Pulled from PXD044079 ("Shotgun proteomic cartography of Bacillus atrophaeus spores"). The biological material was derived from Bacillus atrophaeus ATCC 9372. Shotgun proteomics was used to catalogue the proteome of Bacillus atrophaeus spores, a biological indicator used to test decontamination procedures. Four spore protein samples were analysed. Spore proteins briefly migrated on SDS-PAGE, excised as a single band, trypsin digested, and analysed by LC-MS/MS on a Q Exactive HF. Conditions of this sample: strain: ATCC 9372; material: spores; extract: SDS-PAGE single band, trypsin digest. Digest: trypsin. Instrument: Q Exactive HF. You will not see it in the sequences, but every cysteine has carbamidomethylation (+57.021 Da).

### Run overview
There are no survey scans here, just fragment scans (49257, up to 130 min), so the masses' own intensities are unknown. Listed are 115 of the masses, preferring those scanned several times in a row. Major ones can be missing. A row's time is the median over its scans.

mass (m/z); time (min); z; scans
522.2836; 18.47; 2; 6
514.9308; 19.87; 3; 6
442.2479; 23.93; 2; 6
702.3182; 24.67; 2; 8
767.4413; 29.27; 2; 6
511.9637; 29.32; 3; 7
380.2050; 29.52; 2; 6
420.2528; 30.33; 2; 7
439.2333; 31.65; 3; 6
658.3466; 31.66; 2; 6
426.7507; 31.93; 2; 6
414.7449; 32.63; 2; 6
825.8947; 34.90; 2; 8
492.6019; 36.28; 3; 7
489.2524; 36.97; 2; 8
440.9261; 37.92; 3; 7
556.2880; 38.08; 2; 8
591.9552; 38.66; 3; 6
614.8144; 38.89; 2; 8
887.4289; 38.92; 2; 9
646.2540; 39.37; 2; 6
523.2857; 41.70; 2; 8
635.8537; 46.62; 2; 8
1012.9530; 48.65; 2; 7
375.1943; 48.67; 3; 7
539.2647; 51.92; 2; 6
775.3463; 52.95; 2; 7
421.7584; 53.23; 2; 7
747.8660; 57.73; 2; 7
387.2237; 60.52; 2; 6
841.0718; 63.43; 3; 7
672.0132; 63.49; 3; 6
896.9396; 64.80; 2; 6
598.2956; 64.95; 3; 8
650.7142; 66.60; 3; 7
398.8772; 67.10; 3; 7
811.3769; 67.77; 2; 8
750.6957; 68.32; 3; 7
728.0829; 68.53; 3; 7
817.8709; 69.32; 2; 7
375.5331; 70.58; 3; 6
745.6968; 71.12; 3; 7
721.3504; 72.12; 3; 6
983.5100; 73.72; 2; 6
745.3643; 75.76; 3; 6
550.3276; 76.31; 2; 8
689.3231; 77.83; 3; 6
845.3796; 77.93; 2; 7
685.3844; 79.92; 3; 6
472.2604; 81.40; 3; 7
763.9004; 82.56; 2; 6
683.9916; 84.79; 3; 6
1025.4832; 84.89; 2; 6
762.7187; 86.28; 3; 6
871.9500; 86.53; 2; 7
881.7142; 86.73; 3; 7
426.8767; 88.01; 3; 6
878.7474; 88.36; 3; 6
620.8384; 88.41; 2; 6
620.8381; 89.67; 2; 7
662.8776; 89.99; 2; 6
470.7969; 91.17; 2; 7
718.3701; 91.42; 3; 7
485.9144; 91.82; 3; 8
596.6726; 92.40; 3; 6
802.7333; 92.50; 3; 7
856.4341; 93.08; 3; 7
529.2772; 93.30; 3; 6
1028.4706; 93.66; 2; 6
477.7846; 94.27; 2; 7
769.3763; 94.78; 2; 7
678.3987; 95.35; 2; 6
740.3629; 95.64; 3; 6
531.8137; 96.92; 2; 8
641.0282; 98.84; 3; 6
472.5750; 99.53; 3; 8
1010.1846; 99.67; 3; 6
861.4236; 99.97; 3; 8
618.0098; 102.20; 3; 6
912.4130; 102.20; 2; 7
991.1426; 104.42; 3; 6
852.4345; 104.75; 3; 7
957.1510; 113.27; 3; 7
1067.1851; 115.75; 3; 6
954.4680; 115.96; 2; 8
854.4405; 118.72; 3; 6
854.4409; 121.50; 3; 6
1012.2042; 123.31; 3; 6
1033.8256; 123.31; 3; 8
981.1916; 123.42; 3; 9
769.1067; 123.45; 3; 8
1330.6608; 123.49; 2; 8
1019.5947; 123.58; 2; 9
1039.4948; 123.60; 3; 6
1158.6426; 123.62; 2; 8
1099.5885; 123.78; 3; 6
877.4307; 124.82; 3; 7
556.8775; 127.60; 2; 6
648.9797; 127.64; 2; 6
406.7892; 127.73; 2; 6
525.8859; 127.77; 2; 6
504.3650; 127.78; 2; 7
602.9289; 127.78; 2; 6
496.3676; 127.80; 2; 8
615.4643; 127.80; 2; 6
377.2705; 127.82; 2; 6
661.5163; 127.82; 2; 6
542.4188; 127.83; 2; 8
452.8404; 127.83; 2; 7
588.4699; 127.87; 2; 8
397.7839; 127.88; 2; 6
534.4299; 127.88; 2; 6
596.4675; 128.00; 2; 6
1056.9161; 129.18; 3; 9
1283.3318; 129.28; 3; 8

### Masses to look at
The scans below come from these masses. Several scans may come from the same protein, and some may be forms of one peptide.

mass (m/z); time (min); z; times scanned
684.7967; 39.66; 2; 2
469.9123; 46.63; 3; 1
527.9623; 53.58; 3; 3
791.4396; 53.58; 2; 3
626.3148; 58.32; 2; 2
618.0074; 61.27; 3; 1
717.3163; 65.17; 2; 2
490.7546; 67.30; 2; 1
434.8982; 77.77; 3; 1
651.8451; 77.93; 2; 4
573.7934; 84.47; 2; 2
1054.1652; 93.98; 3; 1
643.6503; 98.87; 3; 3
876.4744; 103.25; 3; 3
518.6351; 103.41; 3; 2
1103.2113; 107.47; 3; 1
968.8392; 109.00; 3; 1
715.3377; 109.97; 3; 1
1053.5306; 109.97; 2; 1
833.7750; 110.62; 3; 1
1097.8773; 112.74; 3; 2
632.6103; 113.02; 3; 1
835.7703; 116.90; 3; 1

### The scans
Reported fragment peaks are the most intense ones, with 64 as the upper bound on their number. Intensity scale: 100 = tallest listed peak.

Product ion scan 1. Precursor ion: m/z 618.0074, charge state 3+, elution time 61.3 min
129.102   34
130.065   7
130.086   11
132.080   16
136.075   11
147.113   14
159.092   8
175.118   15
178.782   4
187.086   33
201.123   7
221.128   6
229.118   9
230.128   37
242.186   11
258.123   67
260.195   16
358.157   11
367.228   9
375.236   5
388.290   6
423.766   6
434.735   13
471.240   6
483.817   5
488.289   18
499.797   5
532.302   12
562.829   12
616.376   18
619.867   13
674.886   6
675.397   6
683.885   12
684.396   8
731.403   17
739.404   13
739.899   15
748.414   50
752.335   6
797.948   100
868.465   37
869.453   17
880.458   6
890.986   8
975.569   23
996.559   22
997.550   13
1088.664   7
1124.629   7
Top hit: AWVEELKKHDQITVR
Confidence: 0.99
Interpreted peaks: 159.092 W immonium; 175.118 y1; 201.123 TV internal; 229.118 VE internal; 230.128 a2; 242.186 LK internal; 258.123 b2; 358.157 VEE internal; 375.236 y3; 434.735 y7^2; 471.240 VEEL internal; 532.302 y13^3; 562.829 y9^2; 616.376 y5; 674.886 y11-H2O^2; 731.403 y6; 739.899 y12-NH3^2; 748.414 y12^2; 797.948 y13^2; 868.465 y7; 890.986 y14^2; 996.559 y8

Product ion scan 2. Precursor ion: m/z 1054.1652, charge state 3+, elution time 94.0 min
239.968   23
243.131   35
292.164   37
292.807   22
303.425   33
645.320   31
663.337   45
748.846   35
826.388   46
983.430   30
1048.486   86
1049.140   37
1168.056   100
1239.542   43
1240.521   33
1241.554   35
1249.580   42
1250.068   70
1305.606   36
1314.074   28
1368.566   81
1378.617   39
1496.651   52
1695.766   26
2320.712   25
Top hit: ELYKEYPDEAIDVVKEQQLCEQYDR
Confidence: 0.90
Interpreted peaks: 243.131 b2; 292.164 YK internal; 645.320 b5-H2O; 663.337 b5; 748.846 y11^2; 826.388 b6; 983.430 y7; 1048.486 precursor-NH3^3; 1168.056 y19^2; 1239.542 y9; 1249.580 y20^2; 1305.606 y21-NH3^2; 1314.074 y21^2; 1368.566 y10; 1496.651 y11

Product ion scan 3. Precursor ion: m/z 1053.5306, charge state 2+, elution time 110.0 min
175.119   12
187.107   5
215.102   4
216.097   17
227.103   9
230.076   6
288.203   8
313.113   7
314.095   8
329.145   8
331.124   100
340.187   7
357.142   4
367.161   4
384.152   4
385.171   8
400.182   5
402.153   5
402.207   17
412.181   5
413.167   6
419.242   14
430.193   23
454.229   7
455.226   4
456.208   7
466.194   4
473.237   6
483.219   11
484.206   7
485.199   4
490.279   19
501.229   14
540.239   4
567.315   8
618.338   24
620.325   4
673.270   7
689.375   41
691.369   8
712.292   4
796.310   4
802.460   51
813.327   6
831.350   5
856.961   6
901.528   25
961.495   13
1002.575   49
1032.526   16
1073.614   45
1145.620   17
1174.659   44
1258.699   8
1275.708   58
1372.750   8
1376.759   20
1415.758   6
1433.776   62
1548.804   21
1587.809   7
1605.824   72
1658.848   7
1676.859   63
Top hit: TNDVAGDGTTTATVLAQAMIR
Confidence: 0.99
Interpreted peaks: 175.119 y1; 187.107 DV-CO internal; 215.102 DV internal; 216.097 b2; 230.076 ND internal; 288.203 y2; 313.113 b3-H2O; 314.095 b3-NH3; 329.145 NDV internal; 331.124 b3; 400.182 NDVA internal; 412.181 b4-H2O; 413.167 b4-NH3; 419.242 y3; 430.193 b4; 473.237 a5; 483.219 b5-H2O; 484.206 b5-NH3; 490.279 y4; 501.229 b5; 540.239 b6-H2O; 618.338 y5; 689.375 y6; 712.292 b8-H2O; 802.460 y7; 831.350 b9; 901.528 y8; 1002.575 y9; 1073.614 y10; 1174.659 y11; 1275.708 y12; 1376.759 y13; 1415.758 y14-H2O; 1433.776 y14; 1548.804 y15; 1587.809 y16-H2O; 1605.824 y16; 1658.848 y17-H2O; 1676.859 y17

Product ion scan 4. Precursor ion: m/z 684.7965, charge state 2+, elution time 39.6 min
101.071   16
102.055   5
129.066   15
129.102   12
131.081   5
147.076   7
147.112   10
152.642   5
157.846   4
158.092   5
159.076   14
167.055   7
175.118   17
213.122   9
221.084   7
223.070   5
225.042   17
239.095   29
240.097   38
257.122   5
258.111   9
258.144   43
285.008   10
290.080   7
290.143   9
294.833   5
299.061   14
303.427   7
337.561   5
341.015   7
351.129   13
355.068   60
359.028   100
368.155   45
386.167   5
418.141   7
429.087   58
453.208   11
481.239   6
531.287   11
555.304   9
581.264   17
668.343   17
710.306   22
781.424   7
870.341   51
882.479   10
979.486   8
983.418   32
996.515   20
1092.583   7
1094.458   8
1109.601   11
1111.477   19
Top hit: EQQLCEQYDR
Confidence: 0.99
Interpreted peaks: 101.071 Q immonium; 102.055 a1; 158.092 y1-NH3; 175.118 y1; 240.097 b2-H2O; 258.111 b2; 290.143 y2; 368.155 b3-H2O; 386.167 b3; 453.208 y3; 481.239 b4-H2O; 581.264 y4; 710.306 y5; 870.341 y6; 983.418 y7; 1094.458 y8-NH3; 1111.477 y8
Further peaks fit a co-eluting peptide: SAVINTLHNAAQK [z=2] - 147.112 y1; 159.076 b2; 258.144 b3; 531.287 y5; 668.343 y6; 781.424 y7; 882.479 y8; 996.515 y9; 1109.601 y10

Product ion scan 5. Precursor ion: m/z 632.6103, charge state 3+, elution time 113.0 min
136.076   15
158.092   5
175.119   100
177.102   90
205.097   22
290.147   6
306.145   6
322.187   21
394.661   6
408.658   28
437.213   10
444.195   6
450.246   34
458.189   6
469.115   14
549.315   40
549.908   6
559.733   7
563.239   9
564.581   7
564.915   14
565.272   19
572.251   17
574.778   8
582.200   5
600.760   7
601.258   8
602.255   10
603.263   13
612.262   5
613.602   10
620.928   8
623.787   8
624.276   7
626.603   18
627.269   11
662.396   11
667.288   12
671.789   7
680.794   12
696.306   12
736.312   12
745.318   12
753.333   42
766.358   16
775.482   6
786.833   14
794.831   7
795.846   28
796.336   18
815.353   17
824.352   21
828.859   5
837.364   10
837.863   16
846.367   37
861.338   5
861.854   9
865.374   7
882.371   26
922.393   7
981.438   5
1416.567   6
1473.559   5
Top hit: GFTTELEVVEGMQFDR + a calcium ion in place of two protons (+37.947 Da) (site open)
Confidence: 0.90
Interpreted peaks: 158.092 y1-NH3; 175.119 y1; 177.102 a2; 205.097 b2; 290.147 y2; 306.145 b3; 437.213 y3; 564.581 y14^3; 564.915 y14^3 isotope; 565.272 y4; 613.602 y15^3; 626.603 precursor-H2O^3; 671.789 y11-H2O^2; 680.794 y11^2; 696.306 y5; 736.312 y6-NH3; 745.318 y12^2; 753.333 y6; 786.833 y13-H2O^2; 795.846 y13^2; 837.364 y14-H2O^2; 837.863 y14-NH3^2; 846.367 y14^2; 882.371 y7; 981.438 y8

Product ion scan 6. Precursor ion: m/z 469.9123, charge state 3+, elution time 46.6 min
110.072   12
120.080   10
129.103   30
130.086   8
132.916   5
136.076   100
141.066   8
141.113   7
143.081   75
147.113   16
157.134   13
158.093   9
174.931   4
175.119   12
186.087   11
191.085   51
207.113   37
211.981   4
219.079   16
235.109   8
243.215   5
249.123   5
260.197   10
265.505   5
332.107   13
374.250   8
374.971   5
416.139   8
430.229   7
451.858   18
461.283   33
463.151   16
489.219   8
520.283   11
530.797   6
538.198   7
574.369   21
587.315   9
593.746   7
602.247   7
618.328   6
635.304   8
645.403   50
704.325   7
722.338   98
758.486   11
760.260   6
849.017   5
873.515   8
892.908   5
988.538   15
Top hit: YANADDIAISAKR
Confidence: 0.99
Interpreted peaks: 136.076 Y immonium; 158.093 y1-NH3; 175.119 y1; 207.113 a2; 235.109 b2; 374.250 y3; 416.139 NADD internal; 461.283 y4; 574.369 y5; 587.315 y11^2; 645.403 y6; 758.486 y7; 873.515 y8; 988.538 y9

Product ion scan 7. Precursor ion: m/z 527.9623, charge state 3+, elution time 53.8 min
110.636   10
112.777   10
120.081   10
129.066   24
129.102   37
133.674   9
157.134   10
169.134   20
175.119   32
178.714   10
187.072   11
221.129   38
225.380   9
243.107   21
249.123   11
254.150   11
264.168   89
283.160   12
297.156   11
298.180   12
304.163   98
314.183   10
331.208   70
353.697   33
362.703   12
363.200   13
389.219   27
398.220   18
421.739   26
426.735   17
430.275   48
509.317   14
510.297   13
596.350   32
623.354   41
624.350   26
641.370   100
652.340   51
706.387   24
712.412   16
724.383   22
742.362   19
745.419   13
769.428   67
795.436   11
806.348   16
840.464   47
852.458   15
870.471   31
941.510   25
Top hit: EGLKNVTAGANPVGVR
Confidence: 0.99
Interpreted peaks: 129.066 AG internal; 175.119 y1; 187.072 b2; 243.107 GAN internal; 254.150 PVG internal; 264.168 y5^2; 314.183 y3-NH3; 331.208 y3; 362.703 b7-H2O^2; 363.200 b7-NH3^2; 398.220 b8-H2O^2; 426.735 b9-H2O^2; 430.275 y4; 510.297 y5-NH3; 623.354 b6-H2O; 624.350 y6-NH3; 641.370 b6; 712.412 y7; 769.428 y8; 795.436 b8-H2O; 840.464 y9; 852.458 b9-H2O; 870.471 b9; 941.510 b10

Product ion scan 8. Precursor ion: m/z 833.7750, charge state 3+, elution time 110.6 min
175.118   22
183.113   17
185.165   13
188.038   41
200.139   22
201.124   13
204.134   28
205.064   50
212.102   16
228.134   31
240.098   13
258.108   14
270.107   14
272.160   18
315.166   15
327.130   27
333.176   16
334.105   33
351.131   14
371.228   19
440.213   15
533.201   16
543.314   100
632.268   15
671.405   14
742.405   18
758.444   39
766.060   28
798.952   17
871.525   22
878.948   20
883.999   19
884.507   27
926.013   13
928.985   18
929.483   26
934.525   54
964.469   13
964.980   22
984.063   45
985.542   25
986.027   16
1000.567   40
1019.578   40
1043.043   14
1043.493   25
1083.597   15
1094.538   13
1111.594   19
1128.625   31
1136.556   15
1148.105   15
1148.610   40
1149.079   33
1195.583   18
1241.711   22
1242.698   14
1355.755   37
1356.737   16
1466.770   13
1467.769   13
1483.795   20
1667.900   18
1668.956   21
Top hit: GM[Oxidation]EQAVTVAIQNLQEISKPIEGK
Confidence: 0.99
Interpreted peaks: 183.113 VT-H2O internal; 200.139 NL-CO internal; 201.124 VT internal; 204.134 y2; 205.064 b2; 228.134 NL internal; 240.098 EQ-H2O internal; 258.108 EQ internal; 270.107 b3-CH4SO; 272.160 y5^2; 315.166 y3-H2O; 333.176 y3; 334.105 b3; 371.228 AVTV internal; 533.201 b5; 543.314 y5; 632.268 b6; 671.405 y6; 742.405 y13^2; 758.444 y7; 798.952 y14^2; 871.525 y8; 883.999 y16^2; 884.507 y16^2 isotope; 926.013 y17-NH3^2; 934.525 y17^2; 984.063 y18^2; 1000.567 y9; 1019.578 y19^2; 1083.597 y20^2; 1111.594 y10-NH3; 1128.625 y10; 1148.610 b21^2; 1241.711 y11; 1355.755 y12; 1466.770 y13-NH3; 1467.769 y13-NH3 isotope; 1483.795 y13

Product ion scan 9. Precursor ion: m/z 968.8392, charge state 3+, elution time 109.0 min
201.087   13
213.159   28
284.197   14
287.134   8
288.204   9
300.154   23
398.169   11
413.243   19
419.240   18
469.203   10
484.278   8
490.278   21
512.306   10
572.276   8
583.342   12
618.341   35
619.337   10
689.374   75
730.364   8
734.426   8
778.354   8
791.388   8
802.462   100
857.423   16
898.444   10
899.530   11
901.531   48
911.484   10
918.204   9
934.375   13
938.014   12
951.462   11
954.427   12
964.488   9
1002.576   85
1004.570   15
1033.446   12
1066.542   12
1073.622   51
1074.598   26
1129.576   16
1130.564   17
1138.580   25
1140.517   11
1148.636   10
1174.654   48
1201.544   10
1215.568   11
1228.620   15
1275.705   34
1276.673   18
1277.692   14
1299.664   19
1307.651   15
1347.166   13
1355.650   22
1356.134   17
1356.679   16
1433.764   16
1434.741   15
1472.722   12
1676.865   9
Relative to scan 3, the neutral mass is about 798.45 Da heavier. Recurring here: scan 3's y7, y8, y9, y10, y11, y12, y14 and y17. Moved by the same mass: that scan's b3 to 1129.576 (b11 here), b4 to 1228.620 (b12 here), b5 to 1299.664 (b13 here).
Top hit: LVAEVASKTN[Deamidated]DVAGDGTTTATVLAQAMIR
Confidence: 0.90
Interpreted peaks: 201.087 AE internal; 213.159 b2; 284.197 b3; 288.204 y2; 300.154 VAE internal; 413.243 b4; 419.240 y3; 490.278 y4; 512.306 b5; 583.342 b6; 618.341 y5; 689.374 y6; 802.462 y7; 857.423 b18-NH3^2; 899.530 b9; 901.531 y8; 1002.576 y9; 1073.622 y10; 1129.576 b11; 1174.654 y11; 1228.620 b12; 1275.705 y12; 1299.664 b13; 1356.679 b14; 1433.764 y14; 1676.865 y17

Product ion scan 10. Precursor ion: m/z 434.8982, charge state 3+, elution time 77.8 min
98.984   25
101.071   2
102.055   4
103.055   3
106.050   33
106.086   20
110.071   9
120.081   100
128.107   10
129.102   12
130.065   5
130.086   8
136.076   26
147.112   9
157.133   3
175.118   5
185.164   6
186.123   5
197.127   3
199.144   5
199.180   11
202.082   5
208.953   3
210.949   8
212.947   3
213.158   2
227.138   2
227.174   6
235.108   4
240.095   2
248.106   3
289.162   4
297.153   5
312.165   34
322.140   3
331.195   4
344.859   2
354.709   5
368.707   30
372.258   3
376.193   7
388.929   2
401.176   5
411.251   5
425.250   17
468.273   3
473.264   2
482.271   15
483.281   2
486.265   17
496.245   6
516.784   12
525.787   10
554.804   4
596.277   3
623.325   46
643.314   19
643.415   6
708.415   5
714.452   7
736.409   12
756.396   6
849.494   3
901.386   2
Top hit: RLTDHILNSFS
Confidence: 0.99
Interpreted peaks: 106.050 y1; 110.071 H immonium; 120.081 F immonium; 186.123 b3^2; 199.180 IL-CO internal; 202.082 NS internal; 227.174 IL internal; 235.108 y2-H2O; 312.165 b5^2; 322.140 y3-H2O; 368.707 b6^2; 425.250 b7^2; 473.264 b8-H2O^2; 482.271 b8^2; 486.265 b4; 516.784 b9-H2O^2; 525.787 b9^2; 623.325 b5; 708.415 a6; 736.409 b6; 849.494 b7

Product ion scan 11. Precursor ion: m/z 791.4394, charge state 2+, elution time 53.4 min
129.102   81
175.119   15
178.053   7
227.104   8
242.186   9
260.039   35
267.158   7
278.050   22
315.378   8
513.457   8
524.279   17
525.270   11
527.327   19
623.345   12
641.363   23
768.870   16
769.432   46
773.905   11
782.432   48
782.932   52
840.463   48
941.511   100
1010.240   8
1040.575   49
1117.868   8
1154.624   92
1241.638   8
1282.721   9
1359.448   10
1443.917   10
Same neutral mass as scan 7, in a different charge state and at about the same time. Shared peaks include that scan's b6, b10, y1, y8 and y9.
Top hit: EGLKNVTAGANPVGVR
Confidence: 0.99
Interpreted peaks: 175.119 y1; 242.186 LK internal; 524.279 b5-H2O; 525.270 b5-NH3; 527.327 y5; 623.345 b6-H2O; 641.363 b6; 769.432 y8; 782.432 precursor-H2O^2; 782.932 precursor-NH3^2; 840.463 y9; 941.511 b10; 1040.575 y11; 1154.624 y12; 1282.721 y13

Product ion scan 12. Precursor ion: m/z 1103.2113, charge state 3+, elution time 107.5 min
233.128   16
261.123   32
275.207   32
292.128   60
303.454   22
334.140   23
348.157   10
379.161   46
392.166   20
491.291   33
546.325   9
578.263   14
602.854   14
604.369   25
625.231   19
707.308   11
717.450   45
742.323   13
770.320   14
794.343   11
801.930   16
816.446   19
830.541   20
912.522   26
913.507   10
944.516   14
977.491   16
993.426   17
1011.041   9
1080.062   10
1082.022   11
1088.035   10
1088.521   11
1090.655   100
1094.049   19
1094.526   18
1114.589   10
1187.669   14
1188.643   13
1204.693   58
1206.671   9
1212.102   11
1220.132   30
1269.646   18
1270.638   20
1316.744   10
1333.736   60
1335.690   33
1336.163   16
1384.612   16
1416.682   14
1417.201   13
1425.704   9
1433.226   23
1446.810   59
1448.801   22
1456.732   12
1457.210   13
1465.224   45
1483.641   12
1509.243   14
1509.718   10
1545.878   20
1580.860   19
Top hit: GYASPYMVTDSDKM[Oxidation]EAVLENPYILITDKK
Confidence: 0.99
Interpreted peaks: 233.128 PY-CO internal; 261.123 PY internal; 275.207 y2; 292.128 b3; 348.157 SPY internal; 379.161 b4; 392.166 PYM internal; 491.291 y4; 602.854 y10^2; 604.369 y5; 707.308 PYMVTD internal; 717.450 y6; 742.323 a7; 770.320 b7; 830.541 y7; 1011.041 y17^2; 1090.655 y9; 1187.669 y10-NH3; 1204.693 y10; 1220.132 y21^2; 1269.646 y22^2; 1333.736 y11; 1416.682 y24^2; 1433.226 y25-CH4SO^2; 1446.810 y12; 1456.732 y25-NH3^2; 1465.224 y25^2; 1545.878 y13

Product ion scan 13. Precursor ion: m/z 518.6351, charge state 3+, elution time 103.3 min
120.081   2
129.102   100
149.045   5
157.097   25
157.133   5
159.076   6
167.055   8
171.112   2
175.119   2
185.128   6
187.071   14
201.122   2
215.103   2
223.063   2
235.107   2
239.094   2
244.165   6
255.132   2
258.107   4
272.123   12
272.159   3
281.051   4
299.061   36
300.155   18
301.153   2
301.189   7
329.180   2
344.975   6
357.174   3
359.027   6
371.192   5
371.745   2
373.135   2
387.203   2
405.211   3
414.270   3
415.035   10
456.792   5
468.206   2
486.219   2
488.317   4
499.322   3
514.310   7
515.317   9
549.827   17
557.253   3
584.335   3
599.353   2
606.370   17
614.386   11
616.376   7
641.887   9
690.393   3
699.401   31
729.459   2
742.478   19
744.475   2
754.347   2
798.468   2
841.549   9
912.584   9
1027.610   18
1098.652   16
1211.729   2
Top hit: GVDALADAVKVTLGPK
Confidence: 0.99
Interpreted peaks: 129.102 a2; 157.097 b2; 157.133 AL-CO internal; 159.076 DA-CO internal; 171.112 AV internal; 185.128 AL internal; 187.071 DA internal; 201.122 VT internal; 215.103 VD internal; 244.165 y2; 258.107 ADA internal; 272.123 b3; 272.159 TLG internal; 300.155 DAL internal; 301.189 y3; 357.174 ADAV internal; 371.192 DALA internal; 371.745 y7^2; 414.270 y4; 456.792 y9^2; 514.310 y10^2; 515.317 y5; 549.827 y11^2; 606.370 y12^2; 614.386 y6; 641.887 y13^2; 690.393 y14-H2O^2; 699.401 y14^2; 742.478 y7; 841.549 y8; 912.584 y9; 1027.610 y10; 1098.652 y11; 1211.729 y12

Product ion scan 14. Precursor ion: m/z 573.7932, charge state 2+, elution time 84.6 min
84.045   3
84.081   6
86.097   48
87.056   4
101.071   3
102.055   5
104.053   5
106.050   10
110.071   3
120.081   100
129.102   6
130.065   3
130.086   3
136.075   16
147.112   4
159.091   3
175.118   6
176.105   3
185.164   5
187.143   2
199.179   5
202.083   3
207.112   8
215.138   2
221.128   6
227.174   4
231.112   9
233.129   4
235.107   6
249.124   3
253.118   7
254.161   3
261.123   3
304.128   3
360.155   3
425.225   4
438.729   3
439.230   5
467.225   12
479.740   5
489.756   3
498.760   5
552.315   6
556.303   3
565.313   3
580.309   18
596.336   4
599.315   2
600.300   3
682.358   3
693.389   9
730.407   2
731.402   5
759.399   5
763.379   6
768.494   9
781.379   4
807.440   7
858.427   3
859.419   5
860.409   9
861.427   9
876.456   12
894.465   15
Compared with scan 10, this peptide measures about 156.10 Da lighter. Shared peaks include that scan's y1. Moved by the same mass: scan 10's b5 to 467.225 (b4 here), b6 to 580.309 (b5 here), b7 to 693.389 (b6 here).
Top hit: LTDHILNSFS
Confidence: 0.99
Interpreted peaks: 86.097 L/I immonium; 87.056 N immonium; 106.050 y1; 110.071 H immonium; 120.081 F immonium; 187.143 a2; 199.179 IL-CO internal; 202.083 NS internal; 215.138 b2; 227.174 IL internal; 235.107 y2-H2O; 253.118 y2; 438.729 b8-H2O^2; 439.230 b8-NH3^2; 467.225 b4; 552.315 a5; 580.309 b5; 693.389 b6; 807.440 b7; 876.456 b8-H2O; 894.465 b8

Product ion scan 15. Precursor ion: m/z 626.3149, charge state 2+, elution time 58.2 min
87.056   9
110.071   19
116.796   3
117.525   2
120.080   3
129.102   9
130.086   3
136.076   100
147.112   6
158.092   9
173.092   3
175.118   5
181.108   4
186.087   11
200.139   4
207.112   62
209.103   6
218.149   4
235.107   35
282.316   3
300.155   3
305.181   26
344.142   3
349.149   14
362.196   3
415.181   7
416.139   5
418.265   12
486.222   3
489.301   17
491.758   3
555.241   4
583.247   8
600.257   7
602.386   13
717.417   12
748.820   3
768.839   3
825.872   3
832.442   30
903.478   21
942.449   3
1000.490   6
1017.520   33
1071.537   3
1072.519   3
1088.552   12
Relative to scan 6, the neutral mass is about 156.10 Da lighter. The peaks in common include scan 6's b2. Shifted by that mass: that scan's y3 to 218.149 (y2 here), y4 to 305.181 (y3 here), y5 to 418.265 (y4 here), y6 to 489.301 (y5 here), y7 to 602.386 (y6 here).
Top hit: YANADDIAISAK
Confidence: 0.99
Interpreted peaks: 87.056 N immonium; 129.102 y1-H2O; 130.086 y1-NH3; 136.076 Y immonium; 147.112 y1; 158.092 AN-CO internal; 186.087 AN internal; 200.139 y2-H2O; 207.112 a2; 218.149 y2; 235.107 b2; 300.155 DIA internal; 305.181 y3; 344.142 DDI internal; 349.149 b3; 415.181 ADDI internal; 416.139 NADD internal; 418.265 y4; 489.301 y5; 602.386 y6; 717.417 y7; 832.442 y8; 903.478 y9; 1000.490 y10-NH3; 1017.520 y10; 1071.537 y11-NH3; 1088.552 y11

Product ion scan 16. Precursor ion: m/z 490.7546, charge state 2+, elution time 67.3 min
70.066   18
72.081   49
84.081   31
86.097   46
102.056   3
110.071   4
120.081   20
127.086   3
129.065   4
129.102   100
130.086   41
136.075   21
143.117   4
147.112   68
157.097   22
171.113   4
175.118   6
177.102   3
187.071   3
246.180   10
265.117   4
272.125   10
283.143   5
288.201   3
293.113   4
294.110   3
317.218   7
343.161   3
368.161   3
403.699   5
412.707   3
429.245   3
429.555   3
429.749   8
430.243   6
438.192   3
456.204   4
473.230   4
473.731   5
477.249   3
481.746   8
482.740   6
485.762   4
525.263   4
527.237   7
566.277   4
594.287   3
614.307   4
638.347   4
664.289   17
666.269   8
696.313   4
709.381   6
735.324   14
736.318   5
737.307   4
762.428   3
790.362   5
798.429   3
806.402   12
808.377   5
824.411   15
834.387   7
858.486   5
Relative to scan 13, this peptide measures about 573.39 Da lighter. Shared peaks include that scan's b2 and b3. Shifted by that mass, divided by the ion's charge: scan 13's y11 to 525.263 (y5 here), y12 to 638.347 (y6 here), y14^2 to 412.707 (y8^2 here).
Top hit: GVDALADAVK + a sodium ion in place of a proton (+21.982 Da) (site open)
Confidence: 0.90
Interpreted peaks: 72.081 V immonium; 84.081 K-NH3 immonium; 86.097 L/I immonium; 129.102 a2; 130.086 y1-NH3; 143.117 AV-CO internal; 147.112 y1; 157.097 b2; 171.113 AV internal; 187.071 DA internal; 246.180 y2; 272.125 b3; 317.218 y3; 343.161 b4; 403.699 y8-H2O^2; 412.707 y8^2; 481.746 precursor-H2O^2; 525.263 y5; 638.347 y6; 664.289 b7; 709.381 y7; 735.324 b8; 806.402 y8-H2O; 824.411 y8; 834.387 b9

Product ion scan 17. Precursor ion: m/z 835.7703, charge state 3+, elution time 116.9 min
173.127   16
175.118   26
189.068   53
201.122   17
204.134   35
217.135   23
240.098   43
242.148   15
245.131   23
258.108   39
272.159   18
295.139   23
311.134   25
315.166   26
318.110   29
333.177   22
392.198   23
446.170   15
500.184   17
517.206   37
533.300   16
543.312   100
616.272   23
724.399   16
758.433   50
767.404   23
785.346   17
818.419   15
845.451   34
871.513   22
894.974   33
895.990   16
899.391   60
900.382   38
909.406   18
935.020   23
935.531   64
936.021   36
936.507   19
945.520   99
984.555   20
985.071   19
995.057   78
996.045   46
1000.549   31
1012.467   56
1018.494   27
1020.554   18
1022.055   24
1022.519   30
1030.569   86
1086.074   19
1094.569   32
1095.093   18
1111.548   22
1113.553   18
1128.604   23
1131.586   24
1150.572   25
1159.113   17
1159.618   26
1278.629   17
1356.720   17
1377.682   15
Top hit: unknown

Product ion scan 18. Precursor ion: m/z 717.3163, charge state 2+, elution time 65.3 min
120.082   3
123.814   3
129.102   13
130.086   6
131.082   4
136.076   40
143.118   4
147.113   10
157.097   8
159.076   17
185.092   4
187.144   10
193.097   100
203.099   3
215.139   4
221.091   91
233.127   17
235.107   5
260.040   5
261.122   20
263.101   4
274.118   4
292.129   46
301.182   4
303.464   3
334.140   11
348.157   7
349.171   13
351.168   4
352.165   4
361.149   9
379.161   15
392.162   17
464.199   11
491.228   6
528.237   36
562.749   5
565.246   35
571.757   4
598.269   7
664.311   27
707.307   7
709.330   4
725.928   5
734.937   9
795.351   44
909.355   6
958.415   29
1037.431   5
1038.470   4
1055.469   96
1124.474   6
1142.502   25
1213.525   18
Relative to scan 12, the neutral mass is about 1873.99 Da lighter. The peaks in common include scan 12's b3 and b4. Shifted by that mass, divided by the ion's charge: scan 12's y25^2 to 528.237 (y9^2 here).
Top hit: GYASPYMVTDSDK
Confidence: 0.99
Interpreted peaks: 129.102 y1-H2O; 130.086 y1-NH3; 131.082 AS-CO internal; 136.076 Y immonium; 147.113 y1; 157.097 SP-CO internal; 159.076 AS internal; 185.092 SP internal; 193.097 a2; 221.091 b2; 233.127 PY-CO internal; 235.107 YA internal; 261.122 PY internal; 274.118 b3-H2O; 292.129 b3; 348.157 SPY internal; 349.171 y3; 351.168 a4; 361.149 b4-H2O; 379.161 b4; 392.162 PYM internal; 464.199 y4; 491.228 PYMV internal; 528.237 y9^2; 562.749 y10-H2O^2; 565.246 y5; 571.757 y10^2; 598.269 y11-H2O^2; 664.311 y6; 707.307 PYMVTD internal; 795.351 y7; 958.415 y8; 1055.469 y9; 1142.502 y10

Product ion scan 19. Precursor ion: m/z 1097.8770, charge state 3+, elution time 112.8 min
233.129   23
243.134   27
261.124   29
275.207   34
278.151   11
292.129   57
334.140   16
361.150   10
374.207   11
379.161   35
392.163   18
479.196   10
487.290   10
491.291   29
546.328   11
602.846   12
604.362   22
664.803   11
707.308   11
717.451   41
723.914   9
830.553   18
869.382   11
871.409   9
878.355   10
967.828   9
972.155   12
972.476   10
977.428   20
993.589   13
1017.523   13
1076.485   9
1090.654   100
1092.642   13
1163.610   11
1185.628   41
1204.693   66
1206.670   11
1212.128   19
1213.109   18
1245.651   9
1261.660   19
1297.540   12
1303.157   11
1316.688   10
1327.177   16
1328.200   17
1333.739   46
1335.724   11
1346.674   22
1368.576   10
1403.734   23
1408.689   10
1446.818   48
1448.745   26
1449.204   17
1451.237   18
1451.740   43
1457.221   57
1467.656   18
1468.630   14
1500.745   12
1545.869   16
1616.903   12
Relative to scan 12, the neutral mass is about 16.00 Da lighter. Shared peaks include that scan's y5, y6, y9, y10, y10^2, y11, y12 and y13. Shifted by that mass, divided by the ion's charge: that scan's y21^2 to 1212.128, y22^2 to 1261.660, y24^2 to 1408.689, y25^2 to 1457.221.
Top hit: GYASPYMVTDSDKMEAVLENPYILITDKK
Confidence: 0.99
Interpreted peaks: 233.129 PY-CO internal; 243.134 LE internal; 261.124 PY internal; 275.207 y2; 292.129 b3; 361.150 b4-H2O; 374.207 PYI internal; 379.161 b4; 392.163 PYM internal; 479.196 SPYM internal; 487.290 PYIL internal; 491.291 y4; 602.846 y10^2; 604.362 y5; 707.308 PYMVTD internal; 717.451 y6; 723.914 y12^2; 869.382 b8; 993.589 y8; 1090.654 y9; 1204.693 y10; 1212.128 y21^2; 1261.660 y22^2; 1316.688 y11-NH3; 1327.177 y23^2; 1333.739 y11; 1408.689 y24^2; 1446.818 y12; 1448.745 y25-NH3^2; 1457.221 y25^2; 1500.745 y26^2; 1545.869 y13; 1616.903 y14

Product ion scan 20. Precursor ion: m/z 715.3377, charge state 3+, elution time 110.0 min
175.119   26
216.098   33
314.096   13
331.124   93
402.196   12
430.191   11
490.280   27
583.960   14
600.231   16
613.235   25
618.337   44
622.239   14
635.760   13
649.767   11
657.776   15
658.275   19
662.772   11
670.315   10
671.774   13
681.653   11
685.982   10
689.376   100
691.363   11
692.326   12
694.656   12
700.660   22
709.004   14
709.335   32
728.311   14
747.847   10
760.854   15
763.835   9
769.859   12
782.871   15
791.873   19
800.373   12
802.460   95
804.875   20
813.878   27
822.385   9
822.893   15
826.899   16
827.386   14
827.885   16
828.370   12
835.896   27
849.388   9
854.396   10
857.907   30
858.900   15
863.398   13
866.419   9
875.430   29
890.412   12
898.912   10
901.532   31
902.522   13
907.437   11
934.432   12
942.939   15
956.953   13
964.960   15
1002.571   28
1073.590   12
Against scan 3, the neutral mass is about 37.94 Da heavier. Shared peaks include scan 3's b4, y1, y4, y5, y6, y7, y8 and y9.
Top hit: TNDVAGDGTTTATVLAQAMIR with a calcium ion in place of two protons (+37.947 Da); the site is not settled
Confidence: 0.90
Interpreted peaks: 175.119 y1; 216.098 b2; 314.096 b3-NH3; 331.124 b3; 402.196 a4; 430.191 b4; 490.280 y4; 618.337 y5; 681.653 y20^3; 689.376 y6; 709.335 precursor-H2O^3; 802.460 y7; 813.878 y16-NH3^2; 822.385 y16^2; 822.893 y16^2 isotope; 849.388 y17-NH3^2; 857.907 y17^2; 901.532 y8; 907.437 y18^2; 964.960 y19^2; 1002.571 y9

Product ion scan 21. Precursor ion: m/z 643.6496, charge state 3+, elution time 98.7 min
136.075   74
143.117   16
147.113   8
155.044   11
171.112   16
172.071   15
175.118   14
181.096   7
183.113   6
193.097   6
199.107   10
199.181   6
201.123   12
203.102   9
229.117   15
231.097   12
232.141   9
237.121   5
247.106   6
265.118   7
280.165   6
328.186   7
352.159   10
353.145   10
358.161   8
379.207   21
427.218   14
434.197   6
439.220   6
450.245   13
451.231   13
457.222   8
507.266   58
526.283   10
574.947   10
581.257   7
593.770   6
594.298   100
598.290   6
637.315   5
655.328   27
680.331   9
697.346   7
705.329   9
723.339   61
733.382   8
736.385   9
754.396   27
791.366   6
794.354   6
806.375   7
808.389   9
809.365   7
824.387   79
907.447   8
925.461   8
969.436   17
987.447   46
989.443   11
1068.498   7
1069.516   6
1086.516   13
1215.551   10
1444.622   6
Top hit: unassigned

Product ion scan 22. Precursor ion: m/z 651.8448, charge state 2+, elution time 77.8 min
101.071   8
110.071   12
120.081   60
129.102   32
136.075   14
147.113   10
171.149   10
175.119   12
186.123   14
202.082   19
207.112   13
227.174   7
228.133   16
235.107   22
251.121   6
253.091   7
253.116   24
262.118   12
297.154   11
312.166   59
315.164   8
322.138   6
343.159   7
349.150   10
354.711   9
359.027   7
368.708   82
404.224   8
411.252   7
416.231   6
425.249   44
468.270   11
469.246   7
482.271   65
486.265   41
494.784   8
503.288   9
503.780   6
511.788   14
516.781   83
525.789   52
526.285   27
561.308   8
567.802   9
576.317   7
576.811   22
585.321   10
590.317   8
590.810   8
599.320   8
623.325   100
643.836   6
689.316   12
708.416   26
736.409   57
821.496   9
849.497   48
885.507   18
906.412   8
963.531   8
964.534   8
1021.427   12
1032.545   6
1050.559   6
The same neutral mass as scan 10, at another charge and at about the same time. The peaks in common include scan 10's b5, b5^2, b6, b6^2, b7, b7^2, b8^2 and b9^2.
Top hit: RLTDHILNSFS
Confidence: 0.99
Interpreted peaks: 110.071 H immonium; 120.081 F immonium; 202.082 NS internal; 227.174 IL internal; 228.133 LN internal; 235.107 y2-H2O; 253.091 DH internal; 253.116 y2; 297.154 LNS-H2O internal; 312.166 b5^2; 315.164 LNS internal; 322.138 y3-H2O; 349.150 NSF internal; 368.708 b6^2; 425.249 b7^2; 482.271 b8^2; 486.265 b4; 516.781 b9-H2O^2; 525.789 b9^2; 590.317 b10-H2O^2; 590.810 b10-NH3^2; 599.320 b10^2; 623.325 b5; 708.416 a6; 736.409 b6; 821.496 a7; 849.497 b7; 963.531 b8; 964.534 b8 isotope; 1032.545 b9-H2O; 1050.559 b9

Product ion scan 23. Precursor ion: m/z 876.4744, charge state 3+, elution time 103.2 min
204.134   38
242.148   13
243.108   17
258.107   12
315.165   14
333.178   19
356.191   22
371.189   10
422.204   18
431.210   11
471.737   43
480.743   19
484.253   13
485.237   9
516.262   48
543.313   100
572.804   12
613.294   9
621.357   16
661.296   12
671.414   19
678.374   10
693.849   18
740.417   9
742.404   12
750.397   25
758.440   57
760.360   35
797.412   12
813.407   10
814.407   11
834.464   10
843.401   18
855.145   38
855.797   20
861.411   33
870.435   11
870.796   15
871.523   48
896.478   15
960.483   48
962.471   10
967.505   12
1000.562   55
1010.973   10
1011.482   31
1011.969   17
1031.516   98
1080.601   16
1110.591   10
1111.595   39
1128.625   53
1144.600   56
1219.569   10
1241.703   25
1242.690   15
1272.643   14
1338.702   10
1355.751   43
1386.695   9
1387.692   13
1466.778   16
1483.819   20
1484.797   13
Against scan 8, the neutral mass is about 128.10 Da heavier. Recurring here: that scan's y7, y8, y9, y10, y11, y12, y13 and y13^2. Shifted by that mass: that scan's b5 to 661.296 (b6 here), b6 to 760.360 (b7 here).
Top hit: KGM[Oxidation]EQAVTVAIQNLQEISKPIEGK
Confidence: 0.99
Interpreted peaks: 204.134 y2; 242.148 IQ internal; 243.108 QN internal; 258.107 EQ internal; 315.165 y3-H2O; 333.178 y3; 356.191 IQN internal; 371.189 LQE internal; 422.204 b8-H2O^2; 431.210 b8^2; 471.737 b9-H2O^2; 480.743 b9^2; 484.253 QNLQ internal; 485.237 NLQE internal; 516.262 b10^2; 543.313 y5; 572.804 b11^2; 621.357 y11^2; 661.296 b6; 671.414 y6; 678.374 y12^2; 693.849 b13^2; 742.404 y13^2; 750.397 b14^2; 758.440 y7; 760.360 b7; 797.412 b8-CH4SO; 834.464 y15^2; 843.401 b8-H2O; 855.145 precursor-CH4SO^3; 861.411 b8; 870.435 b16-NH3^2; 870.796 precursor-NH3^3; 871.523 y8; 896.478 b9-CH4SO; 960.483 b9; 1000.562 y9; 1031.516 b10; 1080.601 b11-CH4SO; 1111.595 y10-NH3; 1128.625 y10; 1144.600 b11; 1241.703 y11; 1355.751 y12; 1386.695 b13; 1387.692 b13 isotope; 1466.778 y13-NH3; 1483.819 y13

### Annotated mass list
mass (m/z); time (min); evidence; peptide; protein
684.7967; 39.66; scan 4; EQQLCEQYDR; Nitroreductase (A0ABN3ZDM7)
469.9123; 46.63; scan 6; YANADDIAISAKR; Nitroreductase (A0ABN3ZDM7)
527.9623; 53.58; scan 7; EGLKNVTAGANPVGVR; groEL
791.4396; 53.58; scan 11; EGLKNVTAGANPVGVR; groEL
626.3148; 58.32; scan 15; YANADDIAISAK; Nitroreductase (A0ABN3ZDM7)
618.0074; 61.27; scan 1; AWVEELKKHDQITVR; Nitroreductase (A0ABN3ZDM7)
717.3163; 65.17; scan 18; GYASPYMVTDSDK; groEL
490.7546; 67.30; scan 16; GVDALADAVK + a sodium ion in place of a proton (+21.982 Da) (site open); groEL
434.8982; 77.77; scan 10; RLTDHILNSFS; Nitroreductase (A0ABN3ZDM7)
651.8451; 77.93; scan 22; RLTDHILNSFS; Nitroreductase (A0ABN3ZDM7)
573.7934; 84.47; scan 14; LTDHILNSFS; Nitroreductase (A0ABN3ZDM7)
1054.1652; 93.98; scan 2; ELYKEYPDEAIDVVKEQQLCEQYDR; Nitroreductase (A0ABN3ZDM7)
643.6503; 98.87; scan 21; no label; -
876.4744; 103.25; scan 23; KGM[Oxidation]EQAVTVAIQNLQEISKPIEGK; groEL
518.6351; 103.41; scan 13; GVDALADAVKVTLGPK; groEL
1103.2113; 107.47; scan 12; GYASPYMVTDSDKM[Oxidation]EAVLENPYILITDKK; groEL
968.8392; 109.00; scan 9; LVAEVASKTN[Deamidated]DVAGDGTTTATVLAQAMIR; groEL
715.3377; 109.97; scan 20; TNDVAGDGTTTATVLAQAMIR + a calcium ion in place of two protons (+37.947 Da) (site open); groEL
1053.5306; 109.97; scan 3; TNDVAGDGTTTATVLAQAMIR; groEL
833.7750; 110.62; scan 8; GM[Oxidation]EQAVTVAIQNLQEISKPIEGK; groEL
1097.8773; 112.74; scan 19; GYASPYMVTDSDKMEAVLENPYILITDKK; groEL
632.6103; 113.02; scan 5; GFTTELEVVEGMQFDR plus a calcium ion in place of two protons (+37.947 Da), site not determined; groEL
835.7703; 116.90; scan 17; no label; -

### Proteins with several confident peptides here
- Scans 1, 2, 4, 6, 10, 14, 15 and 22: 7 peptides of Nitroreductase (BATR1942_15900, A0ABN3ZDM7). These scans cover residues 20-59 and 153-175 of its 175 residues.
- Scans 3, 5, 7, 8, 9, 11, 12, 13, 16, 18, 19, 20 and 23: 10 peptides of Chaperonin GroEL (groEL, A0ABM5LTA9). These scans cover residues 18-33, 72-140 and 180-224 of its 544 residues.